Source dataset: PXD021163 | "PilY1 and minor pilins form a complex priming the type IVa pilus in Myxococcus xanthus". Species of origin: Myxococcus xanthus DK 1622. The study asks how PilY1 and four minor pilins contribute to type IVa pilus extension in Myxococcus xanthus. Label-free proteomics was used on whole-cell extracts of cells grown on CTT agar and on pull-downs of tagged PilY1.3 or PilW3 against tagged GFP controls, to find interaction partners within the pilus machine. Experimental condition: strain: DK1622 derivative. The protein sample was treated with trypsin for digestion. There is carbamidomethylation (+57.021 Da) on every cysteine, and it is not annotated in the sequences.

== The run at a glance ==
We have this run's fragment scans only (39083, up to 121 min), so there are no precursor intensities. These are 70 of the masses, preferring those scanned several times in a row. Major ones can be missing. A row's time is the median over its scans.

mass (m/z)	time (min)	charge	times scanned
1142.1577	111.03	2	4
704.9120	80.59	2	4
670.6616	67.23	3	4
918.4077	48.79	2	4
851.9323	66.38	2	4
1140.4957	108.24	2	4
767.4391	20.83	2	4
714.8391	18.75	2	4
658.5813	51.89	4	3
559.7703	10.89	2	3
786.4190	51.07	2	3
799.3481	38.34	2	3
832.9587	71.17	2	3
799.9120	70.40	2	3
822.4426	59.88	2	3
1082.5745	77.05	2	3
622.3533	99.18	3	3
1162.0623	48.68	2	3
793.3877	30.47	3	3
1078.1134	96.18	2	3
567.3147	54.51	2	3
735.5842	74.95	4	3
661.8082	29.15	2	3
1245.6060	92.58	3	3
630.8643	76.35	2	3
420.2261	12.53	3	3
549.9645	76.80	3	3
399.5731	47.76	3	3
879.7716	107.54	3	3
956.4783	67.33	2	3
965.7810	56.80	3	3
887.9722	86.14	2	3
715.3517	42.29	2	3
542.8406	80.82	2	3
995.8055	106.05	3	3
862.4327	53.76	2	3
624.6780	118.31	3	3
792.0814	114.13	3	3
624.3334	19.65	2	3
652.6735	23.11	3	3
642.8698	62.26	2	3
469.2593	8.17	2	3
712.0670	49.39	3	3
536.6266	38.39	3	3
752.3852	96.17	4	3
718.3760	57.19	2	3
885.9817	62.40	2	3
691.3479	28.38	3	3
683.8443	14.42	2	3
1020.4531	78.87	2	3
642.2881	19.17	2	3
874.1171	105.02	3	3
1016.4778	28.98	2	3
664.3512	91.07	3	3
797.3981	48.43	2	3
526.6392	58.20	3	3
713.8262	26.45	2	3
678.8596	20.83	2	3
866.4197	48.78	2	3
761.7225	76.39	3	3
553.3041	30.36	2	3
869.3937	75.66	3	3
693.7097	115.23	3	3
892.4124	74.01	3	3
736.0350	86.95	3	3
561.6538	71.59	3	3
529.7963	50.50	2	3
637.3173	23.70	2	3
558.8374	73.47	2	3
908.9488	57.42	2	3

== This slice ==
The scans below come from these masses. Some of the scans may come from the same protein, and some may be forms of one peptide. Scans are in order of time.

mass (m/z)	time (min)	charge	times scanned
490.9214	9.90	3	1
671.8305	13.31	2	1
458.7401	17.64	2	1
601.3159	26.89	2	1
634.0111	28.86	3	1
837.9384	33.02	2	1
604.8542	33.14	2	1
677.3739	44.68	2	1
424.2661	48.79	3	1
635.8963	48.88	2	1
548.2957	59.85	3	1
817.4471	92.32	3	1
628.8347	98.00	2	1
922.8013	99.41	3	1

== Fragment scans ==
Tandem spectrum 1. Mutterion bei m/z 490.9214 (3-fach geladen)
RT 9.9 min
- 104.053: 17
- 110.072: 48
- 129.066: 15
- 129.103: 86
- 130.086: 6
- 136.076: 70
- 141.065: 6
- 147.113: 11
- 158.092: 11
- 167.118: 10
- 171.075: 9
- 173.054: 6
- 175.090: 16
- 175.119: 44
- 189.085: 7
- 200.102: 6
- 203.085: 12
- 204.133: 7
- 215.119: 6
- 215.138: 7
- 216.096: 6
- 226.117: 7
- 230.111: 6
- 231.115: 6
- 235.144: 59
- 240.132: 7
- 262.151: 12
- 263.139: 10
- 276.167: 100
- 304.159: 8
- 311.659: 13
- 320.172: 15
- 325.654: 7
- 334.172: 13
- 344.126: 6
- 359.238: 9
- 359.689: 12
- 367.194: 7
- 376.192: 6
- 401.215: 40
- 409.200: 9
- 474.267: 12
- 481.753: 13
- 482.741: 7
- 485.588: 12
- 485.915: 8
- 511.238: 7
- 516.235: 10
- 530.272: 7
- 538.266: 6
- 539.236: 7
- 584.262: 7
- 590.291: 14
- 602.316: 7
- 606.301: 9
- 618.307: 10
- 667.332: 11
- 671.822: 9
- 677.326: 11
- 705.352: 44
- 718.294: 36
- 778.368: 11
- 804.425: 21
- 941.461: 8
Ions assigned:
m/z 276.17: y2+
m/z 110.07: imm H
m/z 175.12: y1+
m/z 705.35: y6+
m/z 804.43: y7+
m/z 104.05: imm M
m/z 334.17: b6++
m/z 158.09: y1-NH3+
m/z 667.33: b6+
m/z 606.30: y11++
m/z 671.82: y12++
m/z 530.27: b5+
m/z 325.65: b6-NH3++
m/z 482.74: b9-NH3++
Proposed sequence: KMAQAHVSQVDTR
Estimated probability: 0.99

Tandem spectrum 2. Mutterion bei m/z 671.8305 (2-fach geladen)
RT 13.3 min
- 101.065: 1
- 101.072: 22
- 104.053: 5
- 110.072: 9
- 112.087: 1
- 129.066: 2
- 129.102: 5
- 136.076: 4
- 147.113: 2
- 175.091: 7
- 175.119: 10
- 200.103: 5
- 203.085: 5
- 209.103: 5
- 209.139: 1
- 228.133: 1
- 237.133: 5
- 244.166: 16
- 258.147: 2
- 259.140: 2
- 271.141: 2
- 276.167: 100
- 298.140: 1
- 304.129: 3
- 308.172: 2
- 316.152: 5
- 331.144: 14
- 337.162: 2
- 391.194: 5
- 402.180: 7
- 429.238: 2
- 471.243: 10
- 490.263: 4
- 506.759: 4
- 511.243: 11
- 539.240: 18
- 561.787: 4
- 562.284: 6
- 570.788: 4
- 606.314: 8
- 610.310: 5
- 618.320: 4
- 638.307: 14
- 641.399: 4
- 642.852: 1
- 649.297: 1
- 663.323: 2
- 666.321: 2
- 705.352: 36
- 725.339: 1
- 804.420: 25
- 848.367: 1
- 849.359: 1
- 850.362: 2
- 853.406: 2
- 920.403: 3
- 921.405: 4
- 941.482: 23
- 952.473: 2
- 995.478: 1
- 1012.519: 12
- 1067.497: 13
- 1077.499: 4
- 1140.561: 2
Relative to scan 1, the neutral mass is about 128.10 Da lighter. The peaks in common include that scan's y1+, y2+, y6+, y7+ and y11++. Shifted by that mass: that scan's b5+ to 402.18 (b4+ here), b6+ to 539.24 (b5+ here).
Ions assigned:
m/z 276.17: y2+
m/z 705.35: y6+
m/z 804.42: y7+
m/z 941.48: y8+
m/z 101.07: imm Q
m/z 539.24: b5+
m/z 331.14: b3+
m/z 638.31: b6+
m/z 1067.50: b10+
m/z 1012.52: y9+
m/z 511.24: a5+
m/z 471.24: y8++
m/z 175.12: y1+
m/z 110.07: imm H
m/z 606.31: y11++
m/z 402.18: b4+
m/z 175.09: a2+
m/z 562.28: y10-NH3++
m/z 203.09: b2+
m/z 104.05: imm M
m/z 200.10: internal AQ
m/z 610.31: a6+
m/z 391.19: y3+
m/z 237.13: internal HV
m/z 209.10: internal AH
m/z 316.15: internal VDT
m/z 561.79: y10-H2O++
m/z 618.32: y5+
m/z 506.76: y9++
m/z 570.79: y10++
m/z 490.26: y4+
m/z 259.14: y2-NH3+
m/z 308.17: internal AHV
m/z 853.41: b8+
m/z 337.16: internal QAH
m/z 663.32: prec-NH3++
m/z 952.47: b9+
m/z 271.14: internal AQA
m/z 228.13: internal QV
m/z 112.09: imm R-NH3
m/z 725.34: b7+
m/z 298.14: internal VDT-H2O
m/z 209.14: internal HV-CO
Proposed sequence: MAQAHVSQVDTR
Estimated probability: 0.99

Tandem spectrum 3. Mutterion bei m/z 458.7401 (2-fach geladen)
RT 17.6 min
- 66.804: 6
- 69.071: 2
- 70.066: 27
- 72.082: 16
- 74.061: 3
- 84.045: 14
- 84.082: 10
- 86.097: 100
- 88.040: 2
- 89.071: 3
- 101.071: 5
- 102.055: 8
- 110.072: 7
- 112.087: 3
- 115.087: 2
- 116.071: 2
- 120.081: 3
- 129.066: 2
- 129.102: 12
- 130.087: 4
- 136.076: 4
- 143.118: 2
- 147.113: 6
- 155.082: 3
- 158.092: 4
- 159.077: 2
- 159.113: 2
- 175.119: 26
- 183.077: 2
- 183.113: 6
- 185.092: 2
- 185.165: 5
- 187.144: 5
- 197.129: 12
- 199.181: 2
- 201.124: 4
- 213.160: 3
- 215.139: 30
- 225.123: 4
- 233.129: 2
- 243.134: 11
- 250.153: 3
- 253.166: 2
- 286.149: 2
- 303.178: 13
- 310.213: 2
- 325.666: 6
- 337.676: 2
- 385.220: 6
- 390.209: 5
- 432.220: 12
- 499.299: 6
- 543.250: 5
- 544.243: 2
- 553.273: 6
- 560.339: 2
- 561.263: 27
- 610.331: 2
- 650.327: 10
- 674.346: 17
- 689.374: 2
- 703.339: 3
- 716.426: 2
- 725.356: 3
Ions assigned:
m/z 86.10: imm L/I
m/z 215.14: a2+
m/z 561.26: y4+
m/z 175.12: y1+
m/z 674.35: y5+
m/z 84.05: imm E-H2O
m/z 303.18: y2+
m/z 432.22: y3+
m/z 243.13: b2+
m/z 102.06: a1+
m/z 543.25: y4-H2O+
m/z 101.07: imm Q
m/z 225.12: b2-H2O+
m/z 158.09: y1-NH3+
m/z 112.09: imm R-NH3
m/z 286.15: y2-NH3+
m/z 337.68: y5++
Proposed sequence: ELIEEQR
Estimated probability: 0.99
Probable second peptide in the scan: LRDPQDPYNTR, 3+, precursor 458.90. Ions: b3+ 385.22, y3+ 390.21, y4+ 553.27, b5+ 610.33, y5+ 650.33, b6+ 725.36

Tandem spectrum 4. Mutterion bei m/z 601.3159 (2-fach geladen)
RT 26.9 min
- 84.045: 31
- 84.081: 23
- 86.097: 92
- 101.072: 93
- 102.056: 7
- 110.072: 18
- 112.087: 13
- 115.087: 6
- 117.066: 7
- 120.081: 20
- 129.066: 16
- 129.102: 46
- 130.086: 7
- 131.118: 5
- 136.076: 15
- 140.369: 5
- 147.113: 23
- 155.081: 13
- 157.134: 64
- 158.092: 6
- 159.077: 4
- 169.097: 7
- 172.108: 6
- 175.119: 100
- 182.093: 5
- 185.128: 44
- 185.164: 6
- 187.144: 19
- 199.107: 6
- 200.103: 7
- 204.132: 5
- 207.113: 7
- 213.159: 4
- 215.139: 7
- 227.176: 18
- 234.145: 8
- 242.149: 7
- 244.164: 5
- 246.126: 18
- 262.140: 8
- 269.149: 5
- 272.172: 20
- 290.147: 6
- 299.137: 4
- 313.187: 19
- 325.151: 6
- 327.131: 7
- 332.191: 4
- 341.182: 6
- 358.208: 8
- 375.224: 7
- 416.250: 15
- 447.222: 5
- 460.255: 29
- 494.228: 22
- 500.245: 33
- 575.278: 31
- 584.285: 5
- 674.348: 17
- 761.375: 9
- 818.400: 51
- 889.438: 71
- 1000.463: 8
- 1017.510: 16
Ions assigned:
m/z 175.12: y1+
m/z 101.07: imm Q
m/z 86.10: imm L/I
m/z 889.44: y9+
m/z 157.13: a2+
m/z 818.40: y8+
m/z 185.13: b2+
m/z 500.25: y10-H2O++
m/z 84.05: imm Q-NH3
m/z 575.28: y5+
m/z 460.26: y4+
m/z 313.19: b3+
m/z 674.35: y6+
m/z 129.07: internal AG
m/z 112.09: imm R-NH3
m/z 761.38: y7+
m/z 1000.46: y10-NH3+
m/z 200.10: internal QA
m/z 242.15: internal LQ
m/z 158.09: y1-NH3+
m/z 172.11: internal QA-CO
m/z 290.15: y2+
Proposed sequence: ALQAGSVDAVDR
Estimated probability: 0.90

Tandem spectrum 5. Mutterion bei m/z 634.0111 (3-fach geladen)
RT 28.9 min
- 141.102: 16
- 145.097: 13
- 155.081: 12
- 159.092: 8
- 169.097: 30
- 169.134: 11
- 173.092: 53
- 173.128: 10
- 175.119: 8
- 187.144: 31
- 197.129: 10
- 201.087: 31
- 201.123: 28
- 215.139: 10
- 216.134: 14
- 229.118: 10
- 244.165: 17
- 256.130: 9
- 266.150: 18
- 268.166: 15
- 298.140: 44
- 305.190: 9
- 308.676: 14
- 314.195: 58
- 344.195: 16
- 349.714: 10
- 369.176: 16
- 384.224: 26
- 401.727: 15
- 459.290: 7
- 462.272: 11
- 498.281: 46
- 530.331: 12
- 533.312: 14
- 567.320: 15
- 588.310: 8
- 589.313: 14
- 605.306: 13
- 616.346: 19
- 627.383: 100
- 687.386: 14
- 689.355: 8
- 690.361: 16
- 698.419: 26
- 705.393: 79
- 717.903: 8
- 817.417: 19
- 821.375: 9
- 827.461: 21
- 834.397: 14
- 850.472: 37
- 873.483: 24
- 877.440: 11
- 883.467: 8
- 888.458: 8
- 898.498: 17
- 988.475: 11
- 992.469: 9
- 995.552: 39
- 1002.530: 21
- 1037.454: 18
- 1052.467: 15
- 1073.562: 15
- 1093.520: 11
Ions assigned:
m/z 627.38: y6+
m/z 314.20: y6++
m/z 173.09: a2+
m/z 498.28: y10++
m/z 298.14: b3+
m/z 995.55: y10+
m/z 850.47: y18++
m/z 201.09: b2+
m/z 169.10: internal PA
m/z 384.22: internal PASK
m/z 698.42: y7+
m/z 827.46: y8+
m/z 1002.53: b11+
m/z 266.15: internal PPA
m/z 244.17: y2+
m/z 898.50: y9+
m/z 369.18: internal APAE
m/z 141.10: internal PA-CO
m/z 268.17: internal APV
m/z 1073.56: b12+
m/z 567.32: y18+++
m/z 533.31: internal PPAPVA
m/z 216.13: internal SK
m/z 530.33: y5+
m/z 169.13: internal PV-CO
m/z 462.27: internal PPAPV
m/z 197.13: internal PV
m/z 349.71: y7++
m/z 256.13: internal PAS
m/z 305.19: y6-H2O++
m/z 717.90: y15++
m/z 459.29: y4+
Proposed sequence: AEPPAPVATAPAEAPASKPK
Estimated probability: 0.99

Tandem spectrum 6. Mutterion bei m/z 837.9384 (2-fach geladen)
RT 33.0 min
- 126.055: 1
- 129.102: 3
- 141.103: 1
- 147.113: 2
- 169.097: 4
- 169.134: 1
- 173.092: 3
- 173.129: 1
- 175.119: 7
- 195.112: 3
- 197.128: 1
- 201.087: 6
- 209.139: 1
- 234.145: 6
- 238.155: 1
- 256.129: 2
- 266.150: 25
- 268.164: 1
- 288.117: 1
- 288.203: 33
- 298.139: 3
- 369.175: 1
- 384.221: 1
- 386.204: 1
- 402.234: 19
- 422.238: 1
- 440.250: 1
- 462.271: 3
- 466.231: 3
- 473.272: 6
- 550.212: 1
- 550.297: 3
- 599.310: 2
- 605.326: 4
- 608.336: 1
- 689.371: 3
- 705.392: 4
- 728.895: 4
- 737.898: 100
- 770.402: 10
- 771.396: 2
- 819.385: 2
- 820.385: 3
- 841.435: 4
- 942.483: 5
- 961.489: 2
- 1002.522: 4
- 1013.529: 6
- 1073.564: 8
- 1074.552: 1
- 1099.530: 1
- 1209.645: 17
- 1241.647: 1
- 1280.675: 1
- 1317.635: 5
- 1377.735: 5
Relative to scan 5, this peptide measures about 225.15 Da lighter. The peaks in common include that scan's b2+, b3+, b11+ and b12+. Shifted by that mass, divided by the ion's charge: scan 5's y4+ to 234.15 (y2+ here), y6+ to 402.23 (y4+ here), y7+ to 473.27 (y5+ here), y10+ to 770.40 (y8+ here), y15++ to 605.33 (y13++ here).
Ions assigned:
m/z 737.90: y16++
m/z 266.15: internal PPA
m/z 402.23: y4+
m/z 1209.65: y13+
m/z 770.40: y8+
m/z 1073.56: b12+
m/z 473.27: y5+
m/z 1013.53: y11+
m/z 201.09: b2+
m/z 234.15: y2+
m/z 942.48: y10+
m/z 1377.74: y15+
m/z 841.44: y9+
m/z 728.90: y16-H2O++
m/z 1002.52: b11+
m/z 605.33: y13++
m/z 169.10: internal PA
m/z 129.10: y1-H2O+
m/z 466.23: b5+
m/z 298.14: b3+
m/z 195.11: internal PP
m/z 462.27: internal PPAPV
m/z 173.09: a2+
m/z 689.37: y15++
m/z 147.11: y1+
m/z 256.13: internal PAS
m/z 440.25: internal PVATA
m/z 1280.68: y14+
m/z 169.13: internal PV-CO
m/z 268.16: internal APV
m/z 369.18: internal APAE
m/z 384.22: y4-H2O+
m/z 197.13: internal PV
m/z 141.10: internal PA-CO
Proposed sequence: AEPPAPVATAPAEAPASK
Estimated probability: 0.99

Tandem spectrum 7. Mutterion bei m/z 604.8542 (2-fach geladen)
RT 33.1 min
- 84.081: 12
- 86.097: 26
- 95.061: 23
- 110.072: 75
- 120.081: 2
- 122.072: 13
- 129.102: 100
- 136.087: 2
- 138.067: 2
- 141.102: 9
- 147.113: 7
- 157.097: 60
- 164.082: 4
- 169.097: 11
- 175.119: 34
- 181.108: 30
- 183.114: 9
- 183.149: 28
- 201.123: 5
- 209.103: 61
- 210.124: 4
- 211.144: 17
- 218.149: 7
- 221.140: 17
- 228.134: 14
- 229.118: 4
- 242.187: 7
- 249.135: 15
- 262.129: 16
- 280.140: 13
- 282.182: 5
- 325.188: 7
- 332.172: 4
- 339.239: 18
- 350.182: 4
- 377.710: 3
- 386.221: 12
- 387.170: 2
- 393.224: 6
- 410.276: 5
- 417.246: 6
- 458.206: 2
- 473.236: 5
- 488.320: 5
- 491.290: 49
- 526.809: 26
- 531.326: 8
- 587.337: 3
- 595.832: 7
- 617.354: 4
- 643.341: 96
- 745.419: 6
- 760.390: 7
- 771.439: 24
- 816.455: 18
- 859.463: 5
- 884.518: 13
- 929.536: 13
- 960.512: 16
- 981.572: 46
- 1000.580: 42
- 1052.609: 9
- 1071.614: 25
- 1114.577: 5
Ions assigned:
m/z 129.10: a2+
m/z 643.34: y5+
m/z 157.10: b2+
m/z 491.29: y8++
m/z 981.57: y8+
m/z 175.12: y1+
m/z 183.15: internal PL-CO
m/z 86.10: imm L/I
m/z 526.81: y9++
m/z 771.44: y6+
m/z 339.24: internal PLK
m/z 211.14: internal PL
m/z 228.13: b3+
m/z 884.52: y7+
m/z 386.22: y6++
m/z 84.08: imm K-NH3
m/z 169.10: internal AP
m/z 1052.61: y9+
m/z 141.10: internal AP-CO
m/z 242.19: internal LK
m/z 325.19: b4+
m/z 417.25: y3+
m/z 282.18: internal APL
m/z 410.28: internal APLK
m/z 210.12: b3-H2O+
m/z 377.71: y6-NH3++
Proposed sequence: GVAPLKPELER
Estimated probability: 0.99

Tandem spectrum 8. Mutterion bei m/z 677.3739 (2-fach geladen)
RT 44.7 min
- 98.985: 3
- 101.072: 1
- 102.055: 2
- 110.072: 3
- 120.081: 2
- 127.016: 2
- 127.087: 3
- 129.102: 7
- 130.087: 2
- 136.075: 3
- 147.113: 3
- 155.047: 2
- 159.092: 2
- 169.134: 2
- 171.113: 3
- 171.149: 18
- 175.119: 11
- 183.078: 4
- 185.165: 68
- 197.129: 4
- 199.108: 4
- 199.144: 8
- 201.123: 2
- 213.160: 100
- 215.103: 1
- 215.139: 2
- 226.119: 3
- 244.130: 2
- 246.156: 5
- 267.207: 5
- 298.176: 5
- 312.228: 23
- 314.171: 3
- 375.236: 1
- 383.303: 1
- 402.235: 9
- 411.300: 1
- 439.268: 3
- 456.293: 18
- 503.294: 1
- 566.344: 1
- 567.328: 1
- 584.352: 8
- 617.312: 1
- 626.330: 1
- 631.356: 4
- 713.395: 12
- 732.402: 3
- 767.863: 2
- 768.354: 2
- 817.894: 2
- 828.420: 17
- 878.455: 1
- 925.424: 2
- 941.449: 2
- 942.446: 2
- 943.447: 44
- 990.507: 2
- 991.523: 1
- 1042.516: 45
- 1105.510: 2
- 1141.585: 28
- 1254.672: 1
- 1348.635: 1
Ions assigned:
m/z 213.16: b2+
m/z 185.17: a2+
m/z 1042.52: y9+
m/z 943.45: y8+
m/z 1141.59: y10+
m/z 312.23: b3+
m/z 456.29: y4+
m/z 171.15: internal VV-CO
m/z 828.42: y7+
m/z 713.40: y6+
m/z 175.12: y1+
m/z 584.35: y5+
m/z 199.14: internal VV
m/z 246.16: y2+
m/z 439.27: y4-NH3+
m/z 314.17: internal VVD
m/z 226.12: internal QP
m/z 102.06: imm E
m/z 101.07: imm Q
m/z 215.10: internal VD
m/z 1254.67: y11+
m/z 383.30: a4+
m/z 567.33: y5-NH3+
m/z 411.30: b4+
Proposed sequence: VLVVDDEQPIAR
Estimated probability: 0.99

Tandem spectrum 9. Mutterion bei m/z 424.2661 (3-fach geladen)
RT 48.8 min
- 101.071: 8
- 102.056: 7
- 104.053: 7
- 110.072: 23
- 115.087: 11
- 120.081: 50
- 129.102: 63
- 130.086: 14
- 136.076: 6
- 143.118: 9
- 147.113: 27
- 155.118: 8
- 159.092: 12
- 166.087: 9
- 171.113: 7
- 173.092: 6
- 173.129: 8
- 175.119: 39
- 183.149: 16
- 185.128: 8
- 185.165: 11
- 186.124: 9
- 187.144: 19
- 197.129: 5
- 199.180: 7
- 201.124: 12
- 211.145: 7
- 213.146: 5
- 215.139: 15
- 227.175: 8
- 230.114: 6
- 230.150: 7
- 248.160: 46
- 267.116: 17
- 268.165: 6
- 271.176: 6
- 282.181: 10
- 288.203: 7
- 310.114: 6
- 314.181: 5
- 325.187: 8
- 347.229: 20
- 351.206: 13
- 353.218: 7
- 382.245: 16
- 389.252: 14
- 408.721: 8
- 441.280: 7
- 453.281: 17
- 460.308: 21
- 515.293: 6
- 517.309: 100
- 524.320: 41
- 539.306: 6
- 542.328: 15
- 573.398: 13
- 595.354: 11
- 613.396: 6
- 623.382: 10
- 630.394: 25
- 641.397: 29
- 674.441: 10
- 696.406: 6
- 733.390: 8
Ions assigned:
m/z 517.31: y5+
m/z 120.08: b2-H2O++
m/z 524.32: b5-H2O+
m/z 175.12: y1+
m/z 641.40: b6+
m/z 630.39: y6+
m/z 542.33: b5+
m/z 389.25: y3+
m/z 623.38: b6-H2O+
m/z 186.12: y3-H2O++
m/z 101.07: imm Q
m/z 441.28: b4+
m/z 288.20: y2+
m/z 353.22: b3-NH3+
m/z 271.18: y2-NH3+
m/z 230.11: internal GAT
Proposed sequence: KQLATVLGATLR
Estimated probability: 0.99

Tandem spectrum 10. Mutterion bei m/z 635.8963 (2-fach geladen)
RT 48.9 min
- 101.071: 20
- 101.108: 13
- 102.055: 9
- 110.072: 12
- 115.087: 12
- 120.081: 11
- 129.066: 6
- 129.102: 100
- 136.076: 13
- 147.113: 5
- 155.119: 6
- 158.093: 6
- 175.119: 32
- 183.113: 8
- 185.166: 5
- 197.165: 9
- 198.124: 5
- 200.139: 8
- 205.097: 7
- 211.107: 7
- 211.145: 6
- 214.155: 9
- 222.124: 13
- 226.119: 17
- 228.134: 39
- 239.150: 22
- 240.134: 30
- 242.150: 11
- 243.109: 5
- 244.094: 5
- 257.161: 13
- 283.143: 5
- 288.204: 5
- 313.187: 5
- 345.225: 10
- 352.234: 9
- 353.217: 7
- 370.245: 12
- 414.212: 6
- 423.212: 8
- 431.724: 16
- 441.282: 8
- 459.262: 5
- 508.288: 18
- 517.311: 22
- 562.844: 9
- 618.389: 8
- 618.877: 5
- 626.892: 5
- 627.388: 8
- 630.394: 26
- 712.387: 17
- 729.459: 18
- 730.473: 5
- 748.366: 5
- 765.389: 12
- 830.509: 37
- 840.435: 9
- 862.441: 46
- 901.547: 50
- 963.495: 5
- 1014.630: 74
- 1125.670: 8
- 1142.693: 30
The same neutral mass as scan 9, in a different charge state and at about the same time. Shared peaks include scan 9's b4+, y1+, y2+, y5+ and y6+.
Ions assigned:
m/z 1014.63: y10+
m/z 901.55: y9+
m/z 830.51: y8+
m/z 175.12: y1+
m/z 1142.69: y11+
m/z 240.13: b2-NH3+
m/z 630.39: y6+
m/z 517.31: y5+
m/z 239.15: b2-H2O+
m/z 101.07: imm Q
m/z 729.46: y7+
m/z 257.16: b2+
m/z 101.11: a1+
m/z 370.25: b3+
m/z 242.15: internal QL
m/z 562.84: y11-H2O++
m/z 214.16: internal QL-CO
m/z 352.23: b3-H2O+
m/z 627.39: prec-NH3++
m/z 1125.67: y11-NH3+
m/z 441.28: b4+
m/z 353.22: b3-NH3+
m/z 158.09: y1-NH3+
m/z 129.07: internal GA
m/z 288.20: y2+
m/z 313.19: internal QLA
m/z 626.89: prec-H2O++
Proposed sequence: KQLATVLGATLR
Estimated probability: 0.99
Probable second peptide in the scan: LNIDENQDTPQEYGIR, 3+, precursor 635.64. Ions: b2+ 228.13, y3+ 345.23, y4+ 508.29, y6+ 765.39, y7+ 862.44, y8+ 963.50

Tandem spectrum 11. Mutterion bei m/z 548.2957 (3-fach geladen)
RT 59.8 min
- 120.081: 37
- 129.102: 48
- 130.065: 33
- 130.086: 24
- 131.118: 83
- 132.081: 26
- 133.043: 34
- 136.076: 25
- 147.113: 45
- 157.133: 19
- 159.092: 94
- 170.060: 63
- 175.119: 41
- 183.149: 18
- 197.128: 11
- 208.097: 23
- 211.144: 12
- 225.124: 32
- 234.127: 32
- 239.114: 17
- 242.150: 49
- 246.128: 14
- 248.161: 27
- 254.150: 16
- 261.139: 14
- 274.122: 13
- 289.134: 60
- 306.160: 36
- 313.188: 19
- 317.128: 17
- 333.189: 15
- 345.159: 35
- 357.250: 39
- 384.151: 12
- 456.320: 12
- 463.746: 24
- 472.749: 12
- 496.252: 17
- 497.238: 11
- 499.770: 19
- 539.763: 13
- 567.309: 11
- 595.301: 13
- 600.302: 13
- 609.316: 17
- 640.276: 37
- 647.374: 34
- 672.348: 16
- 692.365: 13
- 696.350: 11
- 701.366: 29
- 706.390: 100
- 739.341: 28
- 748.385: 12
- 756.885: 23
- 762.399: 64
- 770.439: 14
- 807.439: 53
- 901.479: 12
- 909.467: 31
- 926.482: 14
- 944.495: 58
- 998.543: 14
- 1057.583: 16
Ions assigned:
m/z 706.39: y6+
m/z 944.50: y8+
m/z 807.44: y7+
m/z 242.15: b2+
m/z 175.12: y1+
m/z 345.16: internal ALC
m/z 133.04: imm C(cam)
m/z 225.12: b2-NH3+
m/z 701.37: y12++
m/z 136.08: imm Y
m/z 463.75: y8-H2O++
m/z 756.89: y13-NH3++
m/z 313.19: b3+
m/z 496.25: y4+
m/z 609.32: y10++
m/z 1057.58: y9+
m/z 333.19: y3+
m/z 926.48: y8-H2O+
m/z 600.30: y10-H2O++
m/z 692.37: y12-H2O++
m/z 472.75: y8++
Proposed sequence: LQALCIHTPLYGTR
Estimated probability: 0.99

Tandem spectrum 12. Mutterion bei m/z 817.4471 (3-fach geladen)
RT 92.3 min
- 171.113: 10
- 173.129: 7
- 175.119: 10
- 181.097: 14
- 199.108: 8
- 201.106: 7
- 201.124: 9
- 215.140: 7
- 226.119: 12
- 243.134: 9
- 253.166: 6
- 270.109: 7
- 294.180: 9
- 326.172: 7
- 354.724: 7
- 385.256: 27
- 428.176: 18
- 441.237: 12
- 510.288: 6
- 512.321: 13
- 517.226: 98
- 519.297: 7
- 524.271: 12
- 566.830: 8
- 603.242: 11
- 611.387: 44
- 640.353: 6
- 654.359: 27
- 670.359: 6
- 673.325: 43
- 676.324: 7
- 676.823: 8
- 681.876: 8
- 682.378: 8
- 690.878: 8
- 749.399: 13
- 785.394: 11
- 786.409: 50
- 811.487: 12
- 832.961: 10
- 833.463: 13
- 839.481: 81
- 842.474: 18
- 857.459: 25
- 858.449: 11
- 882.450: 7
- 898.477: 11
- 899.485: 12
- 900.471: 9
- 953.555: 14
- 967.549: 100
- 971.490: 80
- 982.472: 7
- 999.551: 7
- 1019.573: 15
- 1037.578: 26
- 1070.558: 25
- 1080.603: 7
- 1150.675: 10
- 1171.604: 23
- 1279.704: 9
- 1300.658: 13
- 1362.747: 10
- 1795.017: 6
Ions assigned:
m/z 967.55: b17++
m/z 517.23: y6+
m/z 839.48: b7+
m/z 971.49: y10+
m/z 786.41: y8+
m/z 611.39: b5+
m/z 673.33: y7+
m/z 1037.58: b9+
m/z 857.46: y9+
m/z 1070.56: y11+
m/z 1171.60: y12+
m/z 428.18: internal PGASD
m/z 1019.57: b9-H2O+
m/z 181.10: internal PT-H2O
m/z 833.46: b15++ M+1
m/z 1300.66: y13+
m/z 512.32: b4+
m/z 811.49: a7+
m/z 441.24: internal PTLE
m/z 226.12: internal PGA
m/z 171.11: internal PT-CO
m/z 1150.68: b10+
m/z 832.96: b15++
m/z 1362.75: b12-H2O+
m/z 243.13: internal LE
m/z 1279.70: b11+
m/z 201.12: internal TV
m/z 690.88: b12++
m/z 199.11: internal PT
m/z 566.83: b10-H2O++
m/z 682.38: b12-NH3++
m/z 681.88: b12-H2O++
m/z 326.17: internal EVP
m/z 519.30: b9++
m/z 173.13: internal TV-CO
m/z 354.72: b6++
m/z 215.14: internal TL
m/z 253.17: b2-NH3+
m/z 510.29: b9-H2O++
m/z 640.35: b11++
Proposed sequence: LRLEVPMPTLETVNALRPGASDA
Estimated probability: 0.90
Probable second peptide in the scan: ATPHISAAPGDFADVVLMPGDPLR, 3+, precursor 816.42. Ions: y1+ 175.12, y3+ 385.26, y6+ 654.36, b8+ 749.40, y7+ 785.39, y8+ 898.48

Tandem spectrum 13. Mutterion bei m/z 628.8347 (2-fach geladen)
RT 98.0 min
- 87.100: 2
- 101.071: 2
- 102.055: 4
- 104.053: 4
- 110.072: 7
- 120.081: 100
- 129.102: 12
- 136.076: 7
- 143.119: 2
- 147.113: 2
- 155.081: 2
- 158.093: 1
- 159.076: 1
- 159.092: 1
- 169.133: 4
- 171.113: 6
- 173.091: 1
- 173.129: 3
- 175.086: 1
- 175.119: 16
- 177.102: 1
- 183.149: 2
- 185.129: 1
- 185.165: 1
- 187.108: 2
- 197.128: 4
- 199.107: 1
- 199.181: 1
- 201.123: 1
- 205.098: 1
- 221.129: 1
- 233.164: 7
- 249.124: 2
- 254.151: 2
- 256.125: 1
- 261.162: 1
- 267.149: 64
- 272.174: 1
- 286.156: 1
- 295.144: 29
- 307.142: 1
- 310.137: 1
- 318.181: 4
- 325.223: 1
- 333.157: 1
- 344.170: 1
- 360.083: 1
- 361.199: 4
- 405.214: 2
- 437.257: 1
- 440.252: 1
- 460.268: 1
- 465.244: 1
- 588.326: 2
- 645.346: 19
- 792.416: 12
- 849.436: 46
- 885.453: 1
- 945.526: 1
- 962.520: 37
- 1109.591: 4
Ions assigned:
m/z 120.08: imm F
m/z 267.15: a2+
m/z 849.44: y7+
m/z 962.52: y8+
m/z 295.14: b2+
m/z 645.35: y5+
m/z 175.12: y1+
m/z 792.42: y6+
m/z 233.16: internal FL-CO
m/z 171.11: internal LG
m/z 318.18: internal FLG
m/z 361.20: y2+
m/z 1109.59: y9+
m/z 101.07: imm Q
m/z 588.33: y4+
m/z 143.12: internal LG-CO
m/z 159.09: imm W
m/z 205.10: internal GF
m/z 177.10: internal GF-CO
m/z 460.27: y3+
m/z 333.16: internal FGQ
m/z 158.09: y1-NH3+
m/z 261.16: internal FL
m/z 344.17: y2-NH3+
m/z 286.16: internal VW
Proposed sequence: FFLGFGQVWR
Estimated probability: 0.99

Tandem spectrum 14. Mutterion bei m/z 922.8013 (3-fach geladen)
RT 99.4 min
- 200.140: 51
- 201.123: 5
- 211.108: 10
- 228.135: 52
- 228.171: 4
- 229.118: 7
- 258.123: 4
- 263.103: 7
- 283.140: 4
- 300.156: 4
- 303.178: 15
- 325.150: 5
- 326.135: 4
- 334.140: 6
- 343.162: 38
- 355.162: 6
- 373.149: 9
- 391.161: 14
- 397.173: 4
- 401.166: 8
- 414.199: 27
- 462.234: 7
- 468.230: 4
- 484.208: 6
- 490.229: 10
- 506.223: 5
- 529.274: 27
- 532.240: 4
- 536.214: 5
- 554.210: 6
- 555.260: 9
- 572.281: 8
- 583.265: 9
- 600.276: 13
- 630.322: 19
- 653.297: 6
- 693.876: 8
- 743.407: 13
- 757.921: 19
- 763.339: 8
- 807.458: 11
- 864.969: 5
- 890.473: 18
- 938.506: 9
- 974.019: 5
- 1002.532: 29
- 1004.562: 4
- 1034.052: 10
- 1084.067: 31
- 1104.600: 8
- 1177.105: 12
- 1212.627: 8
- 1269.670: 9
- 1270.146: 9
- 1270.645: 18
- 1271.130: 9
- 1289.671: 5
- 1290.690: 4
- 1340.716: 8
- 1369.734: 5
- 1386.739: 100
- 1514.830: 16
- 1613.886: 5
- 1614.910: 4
Ions assigned:
m/z 1386.74: y12+
m/z 228.14: b2+
m/z 200.14: a2+
m/z 343.16: b3+
m/z 1084.07: y19++
m/z 1002.53: y18++
m/z 414.20: b4+
m/z 529.27: y4+
m/z 757.92: y13++
m/z 630.32: y5+
m/z 890.47: y7+
m/z 1270.65: y22++ M+1
m/z 1514.83: y13+
m/z 303.18: y2+
m/z 391.16: internal GAFD
m/z 743.41: y6+
m/z 600.28: b5+
m/z 1177.11: y20++
m/z 807.46: y14++
m/z 211.11: b2-NH3+
m/z 373.15: internal DAW
m/z 938.51: y16++
m/z 1270.15: y22++
m/z 763.34: b6+
m/z 1104.60: y9+
m/z 572.28: a5+
m/z 693.88: y12++
m/z 1212.63: y21++
m/z 229.12: internal LD
m/z 263.10: internal FD
m/z 334.14: internal AFD
m/z 355.16: internal PEQ
m/z 536.21: internal DAWY
m/z 1289.67: y11+
m/z 325.15: b3-H2O+
m/z 974.02: y17++
m/z 1613.89: y14+
m/z 864.97: y15++
m/z 201.12: internal LD-CO
m/z 283.14: internal PGQ
m/z 258.12: internal AW
m/z 228.17: internal VK
m/z 397.17: b4-NH3+
m/z 300.16: internal LDA
m/z 326.14: b3-NH3+
Proposed sequence: NLDAWYGAFDVKPGQTLFLTPEQR
Estimated probability: 0.99

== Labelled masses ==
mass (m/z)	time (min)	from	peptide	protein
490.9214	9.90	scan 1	KMAQAHVSQVDTR	Peptidase, M13 (Neprilysin) family (Q1D6T6)
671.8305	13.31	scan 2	MAQAHVSQVDTR	Peptidase, M13 (Neprilysin) family (Q1D6T6)
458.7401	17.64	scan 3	ELIEEQR	Peptidase, M13 (Neprilysin) family (Q1D6T6)
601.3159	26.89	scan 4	ALQAGSVDAVDR	NRDE family protein (Q1D8K3)
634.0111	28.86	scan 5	AEPPAPVATAPAEAPASKPK	Peptidase, M13 (Neprilysin) family (Q1D6T6)
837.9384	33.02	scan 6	AEPPAPVATAPAEAPASK	Peptidase, M13 (Neprilysin) family (Q1D6T6)
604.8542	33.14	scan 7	GVAPLKPELER	Peptidase, M13 (Neprilysin) family (Q1D6T6)
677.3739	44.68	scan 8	VLVVDDEQPIAR	Response regulator (Q1D125)
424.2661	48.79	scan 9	KQLATVLGATLR	Peptidase, M13 (Neprilysin) family (Q1D6T6)
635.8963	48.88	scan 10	KQLATVLGATLR	Peptidase, M13 (Neprilysin) family (Q1D6T6)
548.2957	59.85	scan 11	LQALCIHTPLYGTR	NRDE family protein (Q1D8K3)
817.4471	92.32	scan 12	LRLEVPMPTLETVNALRPGASDA	Response regulator (Q1D125)
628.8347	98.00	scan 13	FFLGFGQVWR	Peptidase, M13 (Neprilysin) family (Q1D6T6)
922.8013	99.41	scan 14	NLDAWYGAFDVKPGQTLFLTPEQR	Peptidase, M13 (Neprilysin) family (Q1D6T6)

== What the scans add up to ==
- Scans 1, 2, 3, 5, 6, 7, 9, 10, 13 and 14: 9 peptides of Peptidase, M13 (Neprilysin) family (MXAN_3440, Q1D6T6). These scans cover residues 36-55, 115-121, 149-159, 167-178, 269-281, 649-658 and 687-710 of its 714 residues.
- Scans 4 and 11: 2 peptides of NRDE family protein (MXAN_2803, Q1D8K3). These scans cover residues 89-100 and 214-227 of its 266 residues.
- Scans 8 and 12: 2 peptides of Response regulator (MXAN_5505, Q1D125). These scans cover residues 6-17 and 209-231 of its 231 residues.